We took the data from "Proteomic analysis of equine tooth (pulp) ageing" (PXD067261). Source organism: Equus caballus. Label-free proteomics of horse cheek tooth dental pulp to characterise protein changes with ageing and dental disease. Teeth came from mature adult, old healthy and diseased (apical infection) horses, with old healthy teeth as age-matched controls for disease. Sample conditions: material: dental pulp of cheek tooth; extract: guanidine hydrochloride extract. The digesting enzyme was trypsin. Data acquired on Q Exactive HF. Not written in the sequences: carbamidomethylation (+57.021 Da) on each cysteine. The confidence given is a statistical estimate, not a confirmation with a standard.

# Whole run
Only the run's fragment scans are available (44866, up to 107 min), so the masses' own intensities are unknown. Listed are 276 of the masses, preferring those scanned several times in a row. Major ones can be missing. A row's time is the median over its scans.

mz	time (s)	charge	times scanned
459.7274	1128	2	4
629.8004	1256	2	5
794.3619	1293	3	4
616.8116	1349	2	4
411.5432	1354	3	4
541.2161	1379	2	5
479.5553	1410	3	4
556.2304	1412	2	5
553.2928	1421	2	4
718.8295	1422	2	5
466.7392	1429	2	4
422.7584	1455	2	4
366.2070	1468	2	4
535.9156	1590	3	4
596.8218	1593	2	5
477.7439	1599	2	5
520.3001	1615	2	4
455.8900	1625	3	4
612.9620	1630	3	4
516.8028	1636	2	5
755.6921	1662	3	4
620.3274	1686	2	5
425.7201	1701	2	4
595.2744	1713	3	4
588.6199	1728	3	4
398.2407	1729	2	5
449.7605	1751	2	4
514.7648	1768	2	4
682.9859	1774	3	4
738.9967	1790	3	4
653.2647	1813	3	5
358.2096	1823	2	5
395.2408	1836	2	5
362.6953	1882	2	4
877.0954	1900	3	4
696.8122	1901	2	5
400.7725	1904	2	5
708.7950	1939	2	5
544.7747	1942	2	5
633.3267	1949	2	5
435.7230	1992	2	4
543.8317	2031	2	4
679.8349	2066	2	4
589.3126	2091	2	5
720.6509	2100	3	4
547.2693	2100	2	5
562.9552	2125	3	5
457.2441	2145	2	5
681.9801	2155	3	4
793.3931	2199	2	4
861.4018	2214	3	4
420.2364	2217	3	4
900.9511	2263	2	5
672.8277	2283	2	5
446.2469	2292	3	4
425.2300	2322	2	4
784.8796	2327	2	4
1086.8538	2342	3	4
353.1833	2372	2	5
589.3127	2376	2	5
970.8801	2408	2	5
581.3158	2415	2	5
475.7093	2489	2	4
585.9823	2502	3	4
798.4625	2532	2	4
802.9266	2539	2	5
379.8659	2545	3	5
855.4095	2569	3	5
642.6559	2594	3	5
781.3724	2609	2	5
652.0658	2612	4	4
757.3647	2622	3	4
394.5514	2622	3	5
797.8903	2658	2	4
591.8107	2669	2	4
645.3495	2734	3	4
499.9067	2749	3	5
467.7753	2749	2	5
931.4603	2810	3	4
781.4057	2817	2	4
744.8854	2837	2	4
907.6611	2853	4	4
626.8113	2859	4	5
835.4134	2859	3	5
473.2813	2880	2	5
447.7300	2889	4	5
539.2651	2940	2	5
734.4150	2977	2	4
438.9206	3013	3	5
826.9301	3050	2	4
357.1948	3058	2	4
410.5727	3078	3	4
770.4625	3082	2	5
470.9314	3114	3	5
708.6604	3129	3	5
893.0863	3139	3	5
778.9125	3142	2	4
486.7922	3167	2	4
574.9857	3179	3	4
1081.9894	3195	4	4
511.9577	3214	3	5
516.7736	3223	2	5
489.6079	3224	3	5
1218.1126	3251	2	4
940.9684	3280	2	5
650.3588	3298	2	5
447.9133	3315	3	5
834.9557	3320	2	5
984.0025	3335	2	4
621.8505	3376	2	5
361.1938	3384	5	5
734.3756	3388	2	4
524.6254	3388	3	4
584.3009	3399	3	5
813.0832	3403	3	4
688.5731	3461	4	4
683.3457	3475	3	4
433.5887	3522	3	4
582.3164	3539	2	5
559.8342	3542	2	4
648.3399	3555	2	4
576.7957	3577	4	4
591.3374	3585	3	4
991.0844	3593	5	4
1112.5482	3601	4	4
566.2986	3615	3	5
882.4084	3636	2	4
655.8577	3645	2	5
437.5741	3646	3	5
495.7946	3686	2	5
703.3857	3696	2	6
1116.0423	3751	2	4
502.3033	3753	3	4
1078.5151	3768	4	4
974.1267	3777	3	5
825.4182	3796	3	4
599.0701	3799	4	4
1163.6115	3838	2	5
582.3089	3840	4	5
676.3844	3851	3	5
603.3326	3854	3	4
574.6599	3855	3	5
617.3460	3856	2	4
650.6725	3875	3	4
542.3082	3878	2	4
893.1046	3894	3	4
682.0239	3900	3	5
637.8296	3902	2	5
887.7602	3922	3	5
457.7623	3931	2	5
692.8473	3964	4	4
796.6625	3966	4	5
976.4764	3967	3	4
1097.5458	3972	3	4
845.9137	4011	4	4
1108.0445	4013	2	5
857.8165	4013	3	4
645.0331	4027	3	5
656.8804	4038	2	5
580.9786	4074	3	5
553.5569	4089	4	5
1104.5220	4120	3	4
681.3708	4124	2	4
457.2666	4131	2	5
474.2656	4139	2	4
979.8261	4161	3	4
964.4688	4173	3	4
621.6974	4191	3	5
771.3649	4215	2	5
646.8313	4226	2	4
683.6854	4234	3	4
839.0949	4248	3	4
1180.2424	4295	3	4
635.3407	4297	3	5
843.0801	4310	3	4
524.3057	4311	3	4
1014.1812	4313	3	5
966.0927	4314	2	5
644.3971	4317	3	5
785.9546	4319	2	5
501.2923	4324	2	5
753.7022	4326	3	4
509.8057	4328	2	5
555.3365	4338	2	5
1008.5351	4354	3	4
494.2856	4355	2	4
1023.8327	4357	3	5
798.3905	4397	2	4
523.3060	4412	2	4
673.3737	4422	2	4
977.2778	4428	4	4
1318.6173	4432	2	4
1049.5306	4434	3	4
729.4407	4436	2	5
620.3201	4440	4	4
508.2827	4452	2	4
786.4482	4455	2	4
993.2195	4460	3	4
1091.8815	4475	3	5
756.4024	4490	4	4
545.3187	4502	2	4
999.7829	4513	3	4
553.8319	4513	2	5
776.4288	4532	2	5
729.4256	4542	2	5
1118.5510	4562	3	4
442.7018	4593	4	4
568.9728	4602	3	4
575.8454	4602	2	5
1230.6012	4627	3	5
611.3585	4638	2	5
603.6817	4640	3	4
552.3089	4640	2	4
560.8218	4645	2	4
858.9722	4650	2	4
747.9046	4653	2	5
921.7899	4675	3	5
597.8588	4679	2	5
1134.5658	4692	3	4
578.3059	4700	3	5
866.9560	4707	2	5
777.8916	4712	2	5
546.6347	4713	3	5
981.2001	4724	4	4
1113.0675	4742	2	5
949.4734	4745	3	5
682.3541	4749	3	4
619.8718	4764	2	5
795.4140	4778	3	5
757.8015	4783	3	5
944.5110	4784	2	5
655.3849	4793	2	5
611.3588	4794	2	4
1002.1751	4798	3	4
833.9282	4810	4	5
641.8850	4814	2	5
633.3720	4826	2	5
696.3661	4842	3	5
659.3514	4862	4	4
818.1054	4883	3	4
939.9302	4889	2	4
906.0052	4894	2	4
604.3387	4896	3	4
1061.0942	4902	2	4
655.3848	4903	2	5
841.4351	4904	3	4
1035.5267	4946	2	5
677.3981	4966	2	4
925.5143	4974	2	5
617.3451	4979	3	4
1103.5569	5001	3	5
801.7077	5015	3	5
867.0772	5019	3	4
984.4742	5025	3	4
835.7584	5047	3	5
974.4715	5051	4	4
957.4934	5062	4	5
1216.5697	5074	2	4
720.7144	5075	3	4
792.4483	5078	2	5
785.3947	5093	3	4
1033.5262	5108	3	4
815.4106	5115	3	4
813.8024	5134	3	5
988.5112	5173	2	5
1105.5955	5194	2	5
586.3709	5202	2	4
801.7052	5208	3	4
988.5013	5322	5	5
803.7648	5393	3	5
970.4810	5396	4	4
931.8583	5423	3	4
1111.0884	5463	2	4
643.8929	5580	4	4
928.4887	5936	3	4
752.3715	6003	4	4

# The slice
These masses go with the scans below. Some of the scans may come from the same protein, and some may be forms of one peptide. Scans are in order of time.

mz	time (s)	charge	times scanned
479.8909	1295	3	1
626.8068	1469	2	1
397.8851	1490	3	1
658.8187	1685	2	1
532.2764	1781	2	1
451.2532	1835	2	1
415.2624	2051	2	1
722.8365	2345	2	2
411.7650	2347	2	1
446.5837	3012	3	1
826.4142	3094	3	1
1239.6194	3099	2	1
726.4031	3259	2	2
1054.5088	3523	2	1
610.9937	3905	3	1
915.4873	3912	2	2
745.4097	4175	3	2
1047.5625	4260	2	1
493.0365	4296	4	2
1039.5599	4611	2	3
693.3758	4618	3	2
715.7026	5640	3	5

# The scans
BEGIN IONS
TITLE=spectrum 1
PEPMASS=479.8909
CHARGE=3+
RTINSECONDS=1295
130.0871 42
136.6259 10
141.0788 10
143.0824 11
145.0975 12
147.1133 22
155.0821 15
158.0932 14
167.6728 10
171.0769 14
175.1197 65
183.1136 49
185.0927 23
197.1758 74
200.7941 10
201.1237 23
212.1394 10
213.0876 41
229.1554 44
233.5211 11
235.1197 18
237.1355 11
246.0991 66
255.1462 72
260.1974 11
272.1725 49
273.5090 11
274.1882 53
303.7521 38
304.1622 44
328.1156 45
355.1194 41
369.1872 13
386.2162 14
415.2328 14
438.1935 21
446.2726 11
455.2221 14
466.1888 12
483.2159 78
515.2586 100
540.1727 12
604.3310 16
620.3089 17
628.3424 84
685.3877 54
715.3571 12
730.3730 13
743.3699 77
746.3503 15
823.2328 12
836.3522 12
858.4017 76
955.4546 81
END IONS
Peptide matches:
  KGCHPDDIENPR	very strong, 99%
Peak labels:
158.0932 → y1-NH3
175.1197 → y1
185.0927 → internal PD-CO
213.0876 → internal PD
235.1197 → internal HP
255.1462 → y2-NH3
272.1725 → y2
328.1156 → internal PDD
355.1194 → internal GCH
369.1872 → y3-NH3
386.2162 → y3
455.2221 → a4
466.1888 → b4-NH3
483.2159 → b4
515.2586 → y4
628.3424 → y5
743.3699 → y6
858.4017 → y7
955.4546 → y8

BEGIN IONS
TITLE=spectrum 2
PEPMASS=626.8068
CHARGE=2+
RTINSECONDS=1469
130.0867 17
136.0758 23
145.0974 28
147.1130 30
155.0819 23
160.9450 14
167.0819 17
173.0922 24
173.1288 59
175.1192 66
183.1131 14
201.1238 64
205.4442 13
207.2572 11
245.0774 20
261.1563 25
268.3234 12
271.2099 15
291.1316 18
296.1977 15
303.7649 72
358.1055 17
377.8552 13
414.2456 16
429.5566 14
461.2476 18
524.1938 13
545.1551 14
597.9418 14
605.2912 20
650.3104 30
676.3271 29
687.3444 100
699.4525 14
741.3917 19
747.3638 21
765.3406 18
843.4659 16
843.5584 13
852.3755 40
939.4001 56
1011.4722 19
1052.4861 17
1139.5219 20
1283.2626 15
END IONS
Peptide matches:
  ISLSSDSSSGANK	very strong, 99%
Peak labels:
130.0867 → y1-NH3
147.1130 → y1
173.1288 → a2
183.1131 → b2-H2O
201.1238 → b2
261.1563 → y2
296.1977 → b3-H2O
650.3104 → y7
765.3406 → y8
852.3755 → y9
939.4001 → y10
1052.4861 → y11
1139.5219 → y12

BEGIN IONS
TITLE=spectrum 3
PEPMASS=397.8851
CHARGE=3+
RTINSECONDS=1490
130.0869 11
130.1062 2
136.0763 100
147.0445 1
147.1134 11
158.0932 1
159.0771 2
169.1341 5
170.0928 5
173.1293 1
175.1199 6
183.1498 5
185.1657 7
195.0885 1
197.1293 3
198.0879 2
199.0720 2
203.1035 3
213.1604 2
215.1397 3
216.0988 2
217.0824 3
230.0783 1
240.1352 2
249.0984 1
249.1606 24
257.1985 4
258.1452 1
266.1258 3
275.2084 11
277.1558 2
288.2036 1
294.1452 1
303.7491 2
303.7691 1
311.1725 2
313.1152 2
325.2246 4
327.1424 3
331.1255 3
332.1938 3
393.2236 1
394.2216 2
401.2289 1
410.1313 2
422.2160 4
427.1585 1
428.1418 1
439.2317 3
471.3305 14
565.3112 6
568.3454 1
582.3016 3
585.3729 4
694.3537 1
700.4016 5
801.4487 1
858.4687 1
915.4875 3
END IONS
Peptide matches:
  YLGGTDNPVKK	very strong, 98%
Peak labels:
130.0869 → y1-NH3
136.0763 → imm. Y
147.1134 → y1
159.0771 → internal GT
169.1341 → internal PV-CO
197.1293 → internal PV
198.0879 → internal GGT-H2O
199.0720 → internal TD-H2O
216.0988 → internal GGT
217.0824 → internal TD
230.0783 → internal DN
249.1606 → a2
257.1985 → y2-H2O
275.2084 → y2
277.1558 → b2
311.1725 → internal NPV
313.1152 → internal TDN-H2O
325.2246 → internal PVK
331.1255 → internal TDN
401.2289 → y7²⁺
471.3305 → y4
568.3454 → y5-NH3
585.3729 → y5
700.4016 → y6
801.4487 → y7
858.4687 → y8
915.4875 → y9

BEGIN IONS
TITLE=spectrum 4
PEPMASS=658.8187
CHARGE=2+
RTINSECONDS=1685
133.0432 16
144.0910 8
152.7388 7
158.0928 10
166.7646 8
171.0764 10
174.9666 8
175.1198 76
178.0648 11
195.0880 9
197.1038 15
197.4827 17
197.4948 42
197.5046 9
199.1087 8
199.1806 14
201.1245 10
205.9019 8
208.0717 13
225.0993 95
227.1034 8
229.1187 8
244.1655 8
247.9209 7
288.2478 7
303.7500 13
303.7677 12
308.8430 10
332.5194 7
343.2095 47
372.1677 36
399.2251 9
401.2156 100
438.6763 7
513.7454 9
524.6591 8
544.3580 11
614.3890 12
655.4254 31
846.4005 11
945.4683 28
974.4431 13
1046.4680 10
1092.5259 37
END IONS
Peptide matches:
  SHFAASVTDPER	strong, 90%
Peak labels:
158.0928 → y1-NH3
175.1198 → y1
197.1038 → a2
199.1087 → internal PE-CO
201.1245 → internal VT
225.0993 → b2
227.1034 → internal PE
372.1677 → b3
401.2156 → y3
945.4683 → y9

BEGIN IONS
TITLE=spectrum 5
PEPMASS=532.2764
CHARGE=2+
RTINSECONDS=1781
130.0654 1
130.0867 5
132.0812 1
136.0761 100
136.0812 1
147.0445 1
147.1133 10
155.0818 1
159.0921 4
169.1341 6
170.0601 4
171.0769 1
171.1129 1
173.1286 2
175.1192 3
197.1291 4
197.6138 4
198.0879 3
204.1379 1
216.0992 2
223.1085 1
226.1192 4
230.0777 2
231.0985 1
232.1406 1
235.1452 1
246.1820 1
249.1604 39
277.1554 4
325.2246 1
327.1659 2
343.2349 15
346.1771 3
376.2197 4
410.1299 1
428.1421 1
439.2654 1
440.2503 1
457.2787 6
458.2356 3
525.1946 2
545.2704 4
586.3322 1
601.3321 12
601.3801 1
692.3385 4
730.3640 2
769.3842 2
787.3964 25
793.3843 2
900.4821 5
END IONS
Against scan 3, the neutral mass is about 128.10 Da lighter. The peaks in common include scan 3's b2 and y1. Shifted by that mass: that scan's y4 to 343.2349 (y3 here), y5 to 457.2787 (y4 here), y9 to 787.3964 (y8 here).
Peptide matches:
  YLGGTDNPVK	very strong, 99%
Peak labels:
130.0867 → y1-NH3
136.0761 → imm. Y
147.1133 → y1
169.1341 → internal PV-CO
171.1129 → internal LG
197.1291 → internal PV
198.0879 → internal GGT-H2O
216.0992 → internal GGT
230.0777 → internal DN
246.1820 → y2
249.1604 → a2
277.1554 → b2
325.2246 → y3-H2O
343.2349 → y3
439.2654 → y4-H2O
440.2503 → y4-NH3
457.2787 → y4
769.3842 → y8-H2O
787.3964 → y8
900.4821 → y9
Further peaks fit a co-eluting peptide: GVNTFSPEGR, 2+, precursor 532.26. Ions: y1 175.1192, y2 232.1406, y4 458.2356, y5 545.2704, y6 692.3385, y7 793.3843

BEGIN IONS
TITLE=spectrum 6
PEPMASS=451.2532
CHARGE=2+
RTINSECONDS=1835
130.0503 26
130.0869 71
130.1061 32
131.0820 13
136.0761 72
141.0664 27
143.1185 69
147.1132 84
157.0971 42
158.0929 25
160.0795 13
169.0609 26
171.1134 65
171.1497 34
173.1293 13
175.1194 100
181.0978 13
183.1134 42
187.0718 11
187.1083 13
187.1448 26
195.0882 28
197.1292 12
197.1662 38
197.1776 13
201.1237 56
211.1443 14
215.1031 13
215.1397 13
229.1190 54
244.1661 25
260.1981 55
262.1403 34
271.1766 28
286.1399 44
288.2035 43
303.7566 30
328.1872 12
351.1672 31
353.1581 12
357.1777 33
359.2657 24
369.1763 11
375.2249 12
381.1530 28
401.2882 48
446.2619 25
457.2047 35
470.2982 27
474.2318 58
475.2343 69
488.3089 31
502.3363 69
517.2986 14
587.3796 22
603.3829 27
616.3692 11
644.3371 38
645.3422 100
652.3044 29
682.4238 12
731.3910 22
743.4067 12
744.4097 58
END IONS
Peptide matches:
  VADVAALDK	very strong, 99%
Peak labels:
130.0869 → y1-NH3
143.1185 → a2
147.1132 → y1
171.1134 → b2
262.1403 → y2
286.1399 → b3
357.1777 → internal ADVA
375.2249 → y3
446.2619 → y4
517.2986 → y5
616.3692 → y6
731.3910 → y7

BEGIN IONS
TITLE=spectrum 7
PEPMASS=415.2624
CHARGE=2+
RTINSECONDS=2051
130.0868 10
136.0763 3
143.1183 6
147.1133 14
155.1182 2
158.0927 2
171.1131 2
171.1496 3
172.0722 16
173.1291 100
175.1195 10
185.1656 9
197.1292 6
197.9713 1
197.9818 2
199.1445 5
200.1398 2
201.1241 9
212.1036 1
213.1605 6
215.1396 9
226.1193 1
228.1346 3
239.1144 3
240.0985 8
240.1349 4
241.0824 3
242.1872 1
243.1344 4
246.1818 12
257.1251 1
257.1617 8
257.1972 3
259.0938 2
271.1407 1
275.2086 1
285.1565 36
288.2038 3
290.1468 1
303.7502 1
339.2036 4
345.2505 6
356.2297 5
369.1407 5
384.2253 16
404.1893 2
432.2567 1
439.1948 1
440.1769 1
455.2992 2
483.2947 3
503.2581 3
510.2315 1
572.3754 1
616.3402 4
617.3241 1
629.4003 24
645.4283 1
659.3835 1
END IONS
Peptide matches:
  SLGNIVVK	strong, 90%
  ISIGNVVK	very weak, 5%
More than one sequence is compatible with the scan.
Peak labels for the leading candidate:
130.0868 → y1-NH3
143.1183 → internal LG-CO
147.1133 → y1
171.1131 → internal LG
171.1496 → internal VV-CO
172.0722 → internal GN
173.1291 → a2
185.1656 → internal IV-CO
199.1445 → internal VV
200.1398 → internal NI-CO
201.1241 → b2
213.1605 → internal IV
228.1346 → internal NI
240.1349 → b3-H2O
246.1818 → y2
285.1565 → internal LGN
345.2505 → y3
384.2253 → internal GNIV
572.3754 → y5
629.4003 → y6

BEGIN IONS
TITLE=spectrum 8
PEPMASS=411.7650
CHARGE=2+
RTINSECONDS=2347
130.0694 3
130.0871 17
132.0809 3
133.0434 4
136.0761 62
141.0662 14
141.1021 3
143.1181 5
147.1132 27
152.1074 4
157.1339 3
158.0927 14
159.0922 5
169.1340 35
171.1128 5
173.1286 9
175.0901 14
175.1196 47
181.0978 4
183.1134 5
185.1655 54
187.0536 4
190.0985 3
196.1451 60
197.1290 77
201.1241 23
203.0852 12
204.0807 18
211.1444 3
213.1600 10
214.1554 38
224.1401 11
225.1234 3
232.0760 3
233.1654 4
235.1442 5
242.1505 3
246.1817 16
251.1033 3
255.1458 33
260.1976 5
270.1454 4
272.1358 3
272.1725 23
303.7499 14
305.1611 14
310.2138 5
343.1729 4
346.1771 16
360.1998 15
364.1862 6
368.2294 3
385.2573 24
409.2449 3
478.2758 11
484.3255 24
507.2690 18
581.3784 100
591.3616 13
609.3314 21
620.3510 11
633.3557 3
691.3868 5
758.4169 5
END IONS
Peptide matches:
  QLPVLPR	moderate, 80%
  QLVHVVK	very weak, 15%
More than one sequence is compatible with the scan.
Peak labels for the leading candidate:
158.0927 → y1-NH3
175.1196 → y1
214.1554 → a2
224.1401 → b2-H2O
225.1234 → b2-NH3
242.1505 → b2
255.1458 → y2-NH3
272.1725 → y2
310.2138 → internal LPV
368.2294 → y3-NH3
385.2573 → y3
484.3255 → y4
581.3784 → y5
Further peaks fit a co-eluting peptide: MALFAGGR, 2+, precursor 411.72. Ions: b2 203.0852, y4 360.1998, y5 507.2690, y6 620.3510, y7 691.3868

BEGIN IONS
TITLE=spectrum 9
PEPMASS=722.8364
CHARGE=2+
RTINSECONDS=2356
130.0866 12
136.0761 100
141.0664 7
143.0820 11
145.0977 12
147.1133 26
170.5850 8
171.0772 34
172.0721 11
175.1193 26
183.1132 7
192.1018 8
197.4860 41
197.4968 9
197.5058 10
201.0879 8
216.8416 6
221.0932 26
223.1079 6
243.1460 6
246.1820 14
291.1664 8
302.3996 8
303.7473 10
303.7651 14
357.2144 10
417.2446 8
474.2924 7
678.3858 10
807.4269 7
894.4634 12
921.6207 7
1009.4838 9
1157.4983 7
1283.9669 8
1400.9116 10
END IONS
Peptide matches:
  YGNTDSEGFVEVK	very strong, 99%
Peak labels:
130.0866 → y1-NH3
136.0761 → imm. Y
147.1133 → y1
172.0721 → internal GN
221.0932 → b2
246.1820 → y2
357.2144 → y3-H2O
474.2924 → y4
678.3858 → y6
807.4269 → y7
894.4634 → y8
1009.4838 → y9

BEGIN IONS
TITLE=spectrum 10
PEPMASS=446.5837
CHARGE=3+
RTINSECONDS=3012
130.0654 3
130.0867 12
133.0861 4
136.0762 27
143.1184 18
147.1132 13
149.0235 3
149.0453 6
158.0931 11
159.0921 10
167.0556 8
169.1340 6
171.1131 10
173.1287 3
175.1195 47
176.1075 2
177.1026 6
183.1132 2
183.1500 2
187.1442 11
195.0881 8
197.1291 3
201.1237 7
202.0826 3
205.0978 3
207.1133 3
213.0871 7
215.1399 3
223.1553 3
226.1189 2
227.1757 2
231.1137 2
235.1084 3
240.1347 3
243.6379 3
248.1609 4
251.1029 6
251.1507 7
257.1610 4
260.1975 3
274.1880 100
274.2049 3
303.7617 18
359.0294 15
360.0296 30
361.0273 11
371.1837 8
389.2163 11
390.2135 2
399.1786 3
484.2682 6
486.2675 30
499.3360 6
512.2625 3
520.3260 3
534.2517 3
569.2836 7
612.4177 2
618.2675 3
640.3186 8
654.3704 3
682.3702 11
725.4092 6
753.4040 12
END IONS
Peptide matches:
  GFGHIGIAVPDVR	very strong, 99%
Peak labels:
143.1184 → internal IG-CO
158.0931 → y1-NH3
169.1340 → internal VP-CO
171.1131 → internal IG
175.1195 → y1
177.1026 → a2
195.0881 → internal GH
197.1291 → internal VP
205.0978 → b2
213.0871 → internal PD
223.1553 → internal HI-CO
243.6379 → y4²⁺
251.1507 → internal HI
257.1610 → y2-NH3
274.1880 → y2
371.1837 → a4
389.2163 → y3
399.1786 → b4
484.2682 → a5
486.2675 → y4
512.2625 → b5
569.2836 → b6
654.3704 → a7
682.3702 → b7
725.4092 → a8
753.4040 → b8

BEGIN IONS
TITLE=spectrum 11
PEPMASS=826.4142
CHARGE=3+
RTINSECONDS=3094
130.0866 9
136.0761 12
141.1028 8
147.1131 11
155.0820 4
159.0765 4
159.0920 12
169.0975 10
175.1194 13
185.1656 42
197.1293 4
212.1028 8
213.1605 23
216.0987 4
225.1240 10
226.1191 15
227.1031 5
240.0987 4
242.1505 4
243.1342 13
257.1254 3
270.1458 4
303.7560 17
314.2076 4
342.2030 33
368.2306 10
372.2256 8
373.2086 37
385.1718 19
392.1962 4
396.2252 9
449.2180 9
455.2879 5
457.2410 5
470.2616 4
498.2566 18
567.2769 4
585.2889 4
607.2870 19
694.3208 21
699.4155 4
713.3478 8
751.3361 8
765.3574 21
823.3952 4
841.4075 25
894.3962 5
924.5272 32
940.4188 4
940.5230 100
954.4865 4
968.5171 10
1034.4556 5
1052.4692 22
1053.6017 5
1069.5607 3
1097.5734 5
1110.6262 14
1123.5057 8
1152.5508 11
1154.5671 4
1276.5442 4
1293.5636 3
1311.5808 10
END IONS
Peptide matches:
  VIPATDLSQQISTAGTEASGTGNMK	strong, 90%
Peak labels:
130.0866 → y1-NH3
147.1131 → y1
185.1656 → a2
213.1605 → b2
216.0987 → internal ASG
270.1458 → internal PAT
373.2086 → internal ISTA
385.1718 → internal PATD
392.1962 → y3
449.2180 → y4
457.2410 → internal LSQQ
498.2566 → internal PATDL
585.2889 → internal PATDLS
607.2870 → y6
694.3208 → y7
765.3574 → y8
894.3962 → y9
1034.4556 → y11-H2O
1052.4692 → y11
1123.5057 → y12
1293.5636 → y14-H2O
1311.5808 → y14

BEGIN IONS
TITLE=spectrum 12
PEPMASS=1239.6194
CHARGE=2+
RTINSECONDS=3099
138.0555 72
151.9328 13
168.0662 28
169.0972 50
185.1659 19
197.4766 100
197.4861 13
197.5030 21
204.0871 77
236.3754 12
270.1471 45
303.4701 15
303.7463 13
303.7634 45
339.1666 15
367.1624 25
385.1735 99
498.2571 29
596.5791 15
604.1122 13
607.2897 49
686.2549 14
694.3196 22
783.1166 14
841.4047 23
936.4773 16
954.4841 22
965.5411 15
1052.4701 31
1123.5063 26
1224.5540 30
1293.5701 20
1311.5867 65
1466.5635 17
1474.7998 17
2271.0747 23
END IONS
Peptide matches:
  VIPATDLSQQISTAGTEASGTGNMK at M+1	strong, 90%
Peak labels:
185.1659 → a2
270.1471 → internal PAT
385.1735 → internal PATD
498.2571 → internal PATDL
607.2897 → y6
694.3196 → y7
1052.4701 → y11
1123.5063 → y12
1224.5540 → y13
1293.5701 → y14-H2O
1311.5867 → y14

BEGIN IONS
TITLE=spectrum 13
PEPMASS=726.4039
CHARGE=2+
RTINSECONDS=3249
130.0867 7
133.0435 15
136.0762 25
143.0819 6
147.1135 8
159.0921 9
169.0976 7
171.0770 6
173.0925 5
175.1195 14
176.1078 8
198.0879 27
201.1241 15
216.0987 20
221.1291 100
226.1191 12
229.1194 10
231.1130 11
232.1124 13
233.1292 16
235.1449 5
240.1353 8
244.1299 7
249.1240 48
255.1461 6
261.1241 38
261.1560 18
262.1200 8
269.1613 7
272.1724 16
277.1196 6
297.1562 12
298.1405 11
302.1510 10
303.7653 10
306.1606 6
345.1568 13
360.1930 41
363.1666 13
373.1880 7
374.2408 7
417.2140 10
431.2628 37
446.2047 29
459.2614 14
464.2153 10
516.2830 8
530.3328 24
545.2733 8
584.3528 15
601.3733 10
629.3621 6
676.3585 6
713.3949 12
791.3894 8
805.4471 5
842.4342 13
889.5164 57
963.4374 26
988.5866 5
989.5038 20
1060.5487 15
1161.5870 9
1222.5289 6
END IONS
Peptide matches:
  TFNTVPYVVGLNK	very strong, 99%
Peak labels:
130.0867 → y1-NH3
136.0762 → imm. Y
147.1135 → y1
198.0879 → internal NT-H2O
201.1241 → internal TV
216.0987 → internal NT
221.1291 → a2
231.1130 → b2-H2O
233.1292 → internal PY-CO
244.1299 → y2-NH3
249.1240 → b2
261.1241 → internal PY
261.1560 → y2
262.1200 → internal FN
345.1568 → b3-H2O
360.1930 → internal VPY
363.1666 → b3
374.2408 → y3
431.2628 → y4
446.2047 → b4-H2O
459.2614 → internal VPYV
464.2153 → b4
516.2830 → internal PYVVG
530.3328 → y5
545.2733 → b5-H2O
889.5164 → y8
988.5866 → y9
1060.5487 → b10-H2O

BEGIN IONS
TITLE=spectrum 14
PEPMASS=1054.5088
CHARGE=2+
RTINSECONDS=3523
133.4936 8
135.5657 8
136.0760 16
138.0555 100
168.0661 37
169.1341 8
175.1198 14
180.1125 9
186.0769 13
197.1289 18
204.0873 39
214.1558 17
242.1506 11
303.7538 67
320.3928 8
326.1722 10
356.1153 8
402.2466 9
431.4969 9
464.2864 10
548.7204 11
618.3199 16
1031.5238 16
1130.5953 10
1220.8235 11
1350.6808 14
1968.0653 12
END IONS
Peptide matches:
  QIANSEDGYVWQVTDLNR	strong, 90%
Peak labels:
136.0760 → imm. Y
175.1198 → y1
214.1558 → a2
242.1506 → b2
402.2466 → y3
618.3199 → y5
1031.5238 → y8
1130.5953 → y9
1350.6808 → y11

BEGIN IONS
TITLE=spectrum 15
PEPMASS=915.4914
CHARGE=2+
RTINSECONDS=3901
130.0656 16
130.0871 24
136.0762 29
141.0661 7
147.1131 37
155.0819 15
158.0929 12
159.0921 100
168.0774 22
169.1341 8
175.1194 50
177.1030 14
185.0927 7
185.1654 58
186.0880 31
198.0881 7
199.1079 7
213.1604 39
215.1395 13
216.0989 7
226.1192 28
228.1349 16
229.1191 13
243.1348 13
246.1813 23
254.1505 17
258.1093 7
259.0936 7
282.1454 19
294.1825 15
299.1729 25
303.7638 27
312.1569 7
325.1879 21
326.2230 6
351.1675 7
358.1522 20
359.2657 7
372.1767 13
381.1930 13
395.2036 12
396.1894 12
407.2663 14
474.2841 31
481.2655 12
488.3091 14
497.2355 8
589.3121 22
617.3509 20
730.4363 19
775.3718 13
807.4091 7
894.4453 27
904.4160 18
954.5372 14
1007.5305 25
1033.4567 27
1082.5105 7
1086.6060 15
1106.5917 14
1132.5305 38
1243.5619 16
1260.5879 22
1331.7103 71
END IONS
Peptide matches:
  QGINTTEEQVLEEIVK	strong, 90%
Peak labels:
130.0871 → y1-NH3
147.1131 → y1
158.0929 → a2
168.0774 → b2-H2O
186.0880 → b2
246.1813 → y2
282.1454 → b3-NH3
299.1729 → b3
359.2657 → y3
372.1767 → internal LEE
395.2036 → b4-H2O
396.1894 → b4-NH3
488.3091 → y4
497.2355 → b5-NH3
617.3509 → y5
730.4363 → y6
1082.5105 → b10-H2O
1086.6060 → y9

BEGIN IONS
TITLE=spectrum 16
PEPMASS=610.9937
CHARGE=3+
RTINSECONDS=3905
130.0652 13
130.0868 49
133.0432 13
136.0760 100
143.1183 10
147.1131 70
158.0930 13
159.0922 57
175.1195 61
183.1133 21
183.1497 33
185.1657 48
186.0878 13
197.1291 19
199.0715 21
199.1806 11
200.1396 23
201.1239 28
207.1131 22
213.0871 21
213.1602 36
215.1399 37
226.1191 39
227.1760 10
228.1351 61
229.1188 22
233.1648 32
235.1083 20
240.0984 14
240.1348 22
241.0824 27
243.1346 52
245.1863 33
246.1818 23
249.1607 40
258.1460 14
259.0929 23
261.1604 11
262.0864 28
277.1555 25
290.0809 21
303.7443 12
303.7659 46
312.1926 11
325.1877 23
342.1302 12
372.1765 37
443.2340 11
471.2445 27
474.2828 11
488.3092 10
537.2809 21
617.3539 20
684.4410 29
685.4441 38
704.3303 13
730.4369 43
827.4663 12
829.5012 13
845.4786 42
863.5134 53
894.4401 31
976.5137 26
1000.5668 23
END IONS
Peptide matches:
  QGINTTEEQVLEEIVK at M+1	strong, 90%
Peak labels:
130.0868 → y1-NH3
147.1131 → y1
158.0930 → a2
186.0878 → b2
246.1818 → y2
488.3092 → y4
617.3539 → y5
730.4369 → y6
829.5012 → y7

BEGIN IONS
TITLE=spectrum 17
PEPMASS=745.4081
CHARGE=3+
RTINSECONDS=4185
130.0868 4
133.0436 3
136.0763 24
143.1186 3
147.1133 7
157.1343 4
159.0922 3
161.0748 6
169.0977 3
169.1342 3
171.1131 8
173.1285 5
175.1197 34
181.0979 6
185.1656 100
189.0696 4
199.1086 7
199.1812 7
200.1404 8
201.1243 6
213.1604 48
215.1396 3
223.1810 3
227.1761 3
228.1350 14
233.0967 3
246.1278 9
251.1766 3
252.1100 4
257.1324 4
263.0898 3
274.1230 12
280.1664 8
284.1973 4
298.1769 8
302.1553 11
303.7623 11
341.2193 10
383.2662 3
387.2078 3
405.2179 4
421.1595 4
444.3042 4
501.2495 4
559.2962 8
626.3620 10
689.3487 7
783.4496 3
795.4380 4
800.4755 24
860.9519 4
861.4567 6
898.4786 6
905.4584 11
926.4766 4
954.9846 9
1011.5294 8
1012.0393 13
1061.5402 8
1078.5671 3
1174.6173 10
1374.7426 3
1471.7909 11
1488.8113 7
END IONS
Peptide matches:
  VILGMMTPTVLYDVQELRR	very strong, 99%
Peak labels:
136.0763 → imm. Y
143.1186 → internal LG-CO
161.0748 → internal GM-CO
171.1131 → internal LG
173.1285 → internal TV-CO
175.1197 → y1
181.0979 → internal TP-H2O
185.1656 → a2
189.0696 → internal GM
199.1086 → internal TP
199.1812 → internal IL-CO
200.1404 → internal VQ-CO
201.1243 → internal TV
213.1604 → b2
227.1761 → internal IL
228.1350 → internal VQ
233.0967 → internal MT
263.0898 → internal MM
280.1664 → internal PTV-H2O
284.1973 → internal ILG
298.1769 → internal PTV
302.1553 → internal LGM
383.2662 → b4
421.1595 → internal GMMT
444.3042 → y3
689.3487 → internal PTVLYD
783.4496 → y6-NH3
795.4380 → y13²⁺
800.4755 → y6
860.9519 → y14²⁺
861.4567 → y14²⁺ 13C
898.4786 → y7-NH3
926.4766 → y15²⁺
954.9846 → y16²⁺
1011.5294 → y17²⁺
1012.0393 → y17²⁺ 13C
1061.5402 → y8-NH3
1078.5671 → y8
1174.6173 → y9-NH3
1374.7426 → y11-NH3
1471.7909 → y12-NH3
1488.8113 → y12

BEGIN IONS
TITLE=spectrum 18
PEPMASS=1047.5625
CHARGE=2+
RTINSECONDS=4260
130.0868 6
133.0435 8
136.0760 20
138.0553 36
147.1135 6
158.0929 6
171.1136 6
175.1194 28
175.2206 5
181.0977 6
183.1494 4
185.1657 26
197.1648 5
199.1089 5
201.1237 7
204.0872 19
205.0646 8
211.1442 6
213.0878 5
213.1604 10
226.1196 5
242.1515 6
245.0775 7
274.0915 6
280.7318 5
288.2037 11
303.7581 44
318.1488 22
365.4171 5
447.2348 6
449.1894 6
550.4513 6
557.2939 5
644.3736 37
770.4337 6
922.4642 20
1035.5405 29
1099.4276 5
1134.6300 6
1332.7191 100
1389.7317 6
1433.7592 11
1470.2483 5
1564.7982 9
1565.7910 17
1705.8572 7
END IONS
Peptide matches:
  VILGM(+15.99)MTPTVLYDVQELR	moderate, 80%
  VILGMM(+15.99)TPTVLYDVQELR	very weak, 10%
The peaks do not settle the modification site.
Peak labels for the leading candidate:
136.0760 → imm. Y
158.0929 → y1-NH3
171.1136 → internal LG
175.1194 → y1
181.0977 → internal TP-H2O
185.1657 → a2
199.1089 → internal TP
201.1237 → internal TV
205.0646 → internal GM(+15.99)
213.1604 → b2
288.2037 → y2
318.1488 → internal LGM(+15.99)
449.1894 → internal LGM(+15.99)M
644.3736 → y5
922.4642 → y7
1035.5405 → y8
1332.7191 → y11
1433.7592 → y12
1564.7982 → y13

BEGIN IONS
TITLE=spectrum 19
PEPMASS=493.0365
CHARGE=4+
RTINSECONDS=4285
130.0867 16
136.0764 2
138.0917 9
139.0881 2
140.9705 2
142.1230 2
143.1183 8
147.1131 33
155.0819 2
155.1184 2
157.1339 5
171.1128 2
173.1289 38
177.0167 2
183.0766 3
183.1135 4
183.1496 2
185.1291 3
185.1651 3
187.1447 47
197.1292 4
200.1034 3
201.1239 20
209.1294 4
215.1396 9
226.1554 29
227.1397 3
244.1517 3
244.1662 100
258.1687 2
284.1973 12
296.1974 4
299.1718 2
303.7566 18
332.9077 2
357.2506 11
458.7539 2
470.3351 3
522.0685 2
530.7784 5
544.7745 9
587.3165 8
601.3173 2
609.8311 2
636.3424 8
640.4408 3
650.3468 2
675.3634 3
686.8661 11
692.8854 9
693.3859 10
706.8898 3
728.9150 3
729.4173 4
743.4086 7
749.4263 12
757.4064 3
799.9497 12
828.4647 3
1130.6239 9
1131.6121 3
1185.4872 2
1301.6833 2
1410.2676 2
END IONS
Peptide matches: unidentified

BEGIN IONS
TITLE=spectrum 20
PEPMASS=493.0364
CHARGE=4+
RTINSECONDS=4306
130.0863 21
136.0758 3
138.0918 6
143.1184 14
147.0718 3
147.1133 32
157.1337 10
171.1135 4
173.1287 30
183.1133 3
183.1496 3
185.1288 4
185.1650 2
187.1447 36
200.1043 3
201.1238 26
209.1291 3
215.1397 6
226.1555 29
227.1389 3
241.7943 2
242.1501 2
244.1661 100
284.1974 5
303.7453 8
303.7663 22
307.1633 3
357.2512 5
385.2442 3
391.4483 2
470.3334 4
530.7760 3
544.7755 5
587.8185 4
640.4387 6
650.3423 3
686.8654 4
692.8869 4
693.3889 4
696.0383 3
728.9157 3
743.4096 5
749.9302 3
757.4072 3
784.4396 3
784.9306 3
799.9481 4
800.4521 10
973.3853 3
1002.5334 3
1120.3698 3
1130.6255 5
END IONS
Peptide matches: unidentified

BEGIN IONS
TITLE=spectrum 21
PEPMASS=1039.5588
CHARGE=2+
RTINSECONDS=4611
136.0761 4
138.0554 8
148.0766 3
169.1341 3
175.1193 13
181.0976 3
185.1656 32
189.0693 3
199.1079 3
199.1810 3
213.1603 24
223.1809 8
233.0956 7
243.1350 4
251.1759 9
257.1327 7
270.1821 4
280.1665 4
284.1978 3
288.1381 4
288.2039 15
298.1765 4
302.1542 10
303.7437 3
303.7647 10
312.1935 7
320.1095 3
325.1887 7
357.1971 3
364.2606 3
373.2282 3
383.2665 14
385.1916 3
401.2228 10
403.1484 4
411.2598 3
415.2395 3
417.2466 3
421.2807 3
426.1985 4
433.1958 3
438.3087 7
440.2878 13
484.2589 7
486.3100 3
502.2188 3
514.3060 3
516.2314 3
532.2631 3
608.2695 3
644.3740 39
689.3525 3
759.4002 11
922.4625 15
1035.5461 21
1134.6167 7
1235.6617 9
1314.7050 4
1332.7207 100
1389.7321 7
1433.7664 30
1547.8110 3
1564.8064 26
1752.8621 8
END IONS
Against scan 17, the neutral mass is about 156.10 Da lighter. Shared peaks include scan 17's b2, b4 and y1. Shifted by that mass: scan 17's y3 to 288.2039 (y2 here), y6 to 644.3740 (y5 here), y8 to 922.4625 (y7 here), y12 to 1332.7207 (y11 here).
Peptide matches:
  VILGMMTPTVLYDVQELR	very strong, 99%
Peak labels:
136.0761 → imm. Y
175.1193 → y1
181.0976 → internal TP-H2O
185.1656 → a2
189.0693 → internal GM
199.1079 → internal TP
213.1603 → b2
233.0956 → internal MT
243.1350 → internal EL
280.1665 → internal PTV-H2O
284.1978 → internal ILG
288.2039 → y2
298.1765 → internal PTV
302.1542 → internal LGM
320.1095 → internal GMM
383.2665 → b4
411.2598 → internal PTVL
415.2395 → internal ILGM
417.2466 → y3
433.1958 → internal LGMM
486.3100 → a5
514.3060 → b5
644.3740 → y5
689.3525 → internal PTVLYD
759.4002 → y6
922.4625 → y7
1035.5461 → y8
1134.6167 → y9
1235.6617 → y10
1314.7050 → y11-H2O
1332.7207 → y11
1433.7664 → y12
1564.8064 → y13
1752.8621 → y15

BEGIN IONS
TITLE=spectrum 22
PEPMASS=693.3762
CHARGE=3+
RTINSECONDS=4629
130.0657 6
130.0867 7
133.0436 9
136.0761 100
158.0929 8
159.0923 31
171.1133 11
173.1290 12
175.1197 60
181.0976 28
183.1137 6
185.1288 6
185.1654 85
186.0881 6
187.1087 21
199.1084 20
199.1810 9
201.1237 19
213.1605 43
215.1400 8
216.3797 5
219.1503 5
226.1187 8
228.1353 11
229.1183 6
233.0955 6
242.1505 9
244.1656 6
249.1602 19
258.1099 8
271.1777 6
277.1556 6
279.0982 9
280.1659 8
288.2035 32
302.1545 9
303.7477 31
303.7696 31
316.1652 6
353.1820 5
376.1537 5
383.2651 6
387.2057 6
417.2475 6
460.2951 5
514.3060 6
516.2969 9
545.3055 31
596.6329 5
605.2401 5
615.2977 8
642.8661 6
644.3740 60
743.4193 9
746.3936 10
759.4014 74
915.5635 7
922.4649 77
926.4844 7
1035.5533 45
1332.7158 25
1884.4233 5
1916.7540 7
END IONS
The same neutral mass as scan 21, in a different charge state and at about the same time. Shared peaks include scan 21's y1, y2, y3, y5, y6, y7, y8 and y11.
Peptide matches:
  VILGMMTPTVLYDVQELR	very strong, 99%
Peak labels:
136.0761 → imm. Y
158.0929 → y1-NH3
171.1133 → internal LG
173.1290 → internal TV-CO
175.1197 → y1
181.0976 → internal TP-H2O
183.1137 → internal TV-H2O
185.1654 → a2
199.1084 → internal TP
201.1237 → internal TV
213.1605 → b2
228.1353 → internal VQ
233.0955 → internal MT
249.1602 → internal LY-CO
258.1099 → internal QE
271.1777 → y2-NH3
277.1556 → internal LY
279.0982 → internal YD
288.2035 → y2
302.1545 → internal LGM
383.2651 → b4
417.2475 → y3
514.3060 → b5
545.3055 → y4
644.3740 → y5
746.3936 → b7
759.4014 → y6
922.4649 → y7
926.4844 → b9-H2O
1035.5533 → y8
1332.7158 → y11

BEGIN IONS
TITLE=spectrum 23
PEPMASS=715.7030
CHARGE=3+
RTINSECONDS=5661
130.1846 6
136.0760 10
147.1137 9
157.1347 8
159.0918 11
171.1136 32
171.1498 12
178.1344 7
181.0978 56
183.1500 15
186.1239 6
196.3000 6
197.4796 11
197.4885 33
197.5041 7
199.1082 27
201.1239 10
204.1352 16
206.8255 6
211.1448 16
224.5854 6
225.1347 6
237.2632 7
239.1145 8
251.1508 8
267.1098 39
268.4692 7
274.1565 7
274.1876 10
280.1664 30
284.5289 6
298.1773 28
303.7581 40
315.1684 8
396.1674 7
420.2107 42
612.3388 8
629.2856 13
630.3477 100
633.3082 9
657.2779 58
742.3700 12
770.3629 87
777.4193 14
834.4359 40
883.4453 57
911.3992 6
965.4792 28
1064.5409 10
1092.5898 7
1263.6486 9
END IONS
Peptide matches:
  HEFGWILPTVMGFPLSEGK	very strong, 99%
Peak labels:
147.1137 → y1
159.0918 → imm. W
171.1136 → internal PT-CO
181.0978 → internal PT-H2O
183.1500 → internal LP-CO
186.1239 → y2-H2O
199.1082 → internal PT
201.1239 → internal TV
204.1352 → y2
211.1448 → internal LP
239.1145 → a2
267.1098 → b2
280.1664 → internal PTV-H2O
298.1773 → internal PTV
315.1684 → y3-H2O
396.1674 → b3-H2O
420.2107 → y4
612.3388 → y6-H2O
629.2856 → a5
630.3477 → y6
633.3082 → internal PTVMGF
657.2779 → b5
742.3700 → a6
770.3629 → b6
777.4193 → y7
834.4359 → y8
883.4453 → b7
965.4792 → y9
1064.5409 → y10

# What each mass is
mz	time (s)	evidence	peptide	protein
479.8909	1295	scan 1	KGCHPDDIENPR	ITGB1
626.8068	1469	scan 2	ISLSSDSSSGANK	PYGL
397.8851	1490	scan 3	YLGGTDNPVKK	Carboxylic ester hydrolase (A0A9L0SFT5)
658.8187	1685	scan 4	SHFAASVTDPER	ACSS3
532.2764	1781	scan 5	YLGGTDNPVK	Carboxylic ester hydrolase (A0A9L0SFT5)
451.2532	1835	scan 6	VADVAALDK	PYGL
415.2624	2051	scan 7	SLGNIVVK	ACSS3
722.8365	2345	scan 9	YGNTDSEGFVEVK	CFI
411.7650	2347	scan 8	QLPVLPR (uncertain)	FBLN2, if the peptide is right
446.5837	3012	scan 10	GFGHIGIAVPDVR	GLO1
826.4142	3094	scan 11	VIPATDLSQQISTAGTEASGTGNMK	PYGL
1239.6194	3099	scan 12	VIPATDLSQQISTAGTEASGTGNMK at M+1	PYGL
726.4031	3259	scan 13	TFNTVPYVVGLNK	Carboxylic ester hydrolase (A0A9L0SFT5)
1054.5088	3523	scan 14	QIANSEDGYVWQVTDLNR	RO60
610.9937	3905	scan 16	QGINTTEEQVLEEIVK at M+1	ACSS3
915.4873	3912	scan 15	QGINTTEEQVLEEIVK	ACSS3
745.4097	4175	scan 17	VILGMMTPTVLYDVQELRR	ANXA4
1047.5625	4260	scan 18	VILGM(+15.99)MTPTVLYDVQELR (site uncertain)	ANXA4
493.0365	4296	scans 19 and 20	no label	-
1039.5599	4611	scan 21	VILGMMTPTVLYDVQELR	ANXA4
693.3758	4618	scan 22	VILGMMTPTVLYDVQELR	ANXA4
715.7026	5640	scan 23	HEFGWILPTVMGFPLSEGK	Carboxylic ester hydrolase (A0A9L0SFT5)

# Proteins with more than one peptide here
- Scans 2, 6, 11 and 12: 3 peptides of Alpha-1,4 glucan phosphorylase (PYGL, A0A9L0TSV9). These scans cover residues 657-681, 716-724 and 835-847 of its 952 residues.
- Scans 3, 5, 13 and 23: 4 peptides of Carboxylic ester hydrolase (LOC100050685, A0A9L0SFT5). These scans cover residues 327-358 and 389-399 of its 550 residues.
- Scans 4, 7, 15 and 16: 3 peptides of Acyl-CoA synthetase short-chain family member 3, mitochondrial (ACSS3, A0A3Q2HZ72). These scans cover residues 63-74, 515-522 and 623-638 of its 704 residues.
- Scans 17, 18, 21 and 22: 2 peptides of Annexin (ANXA4, F6S9R7). These scans cover residues 81-99 of its 321 residues.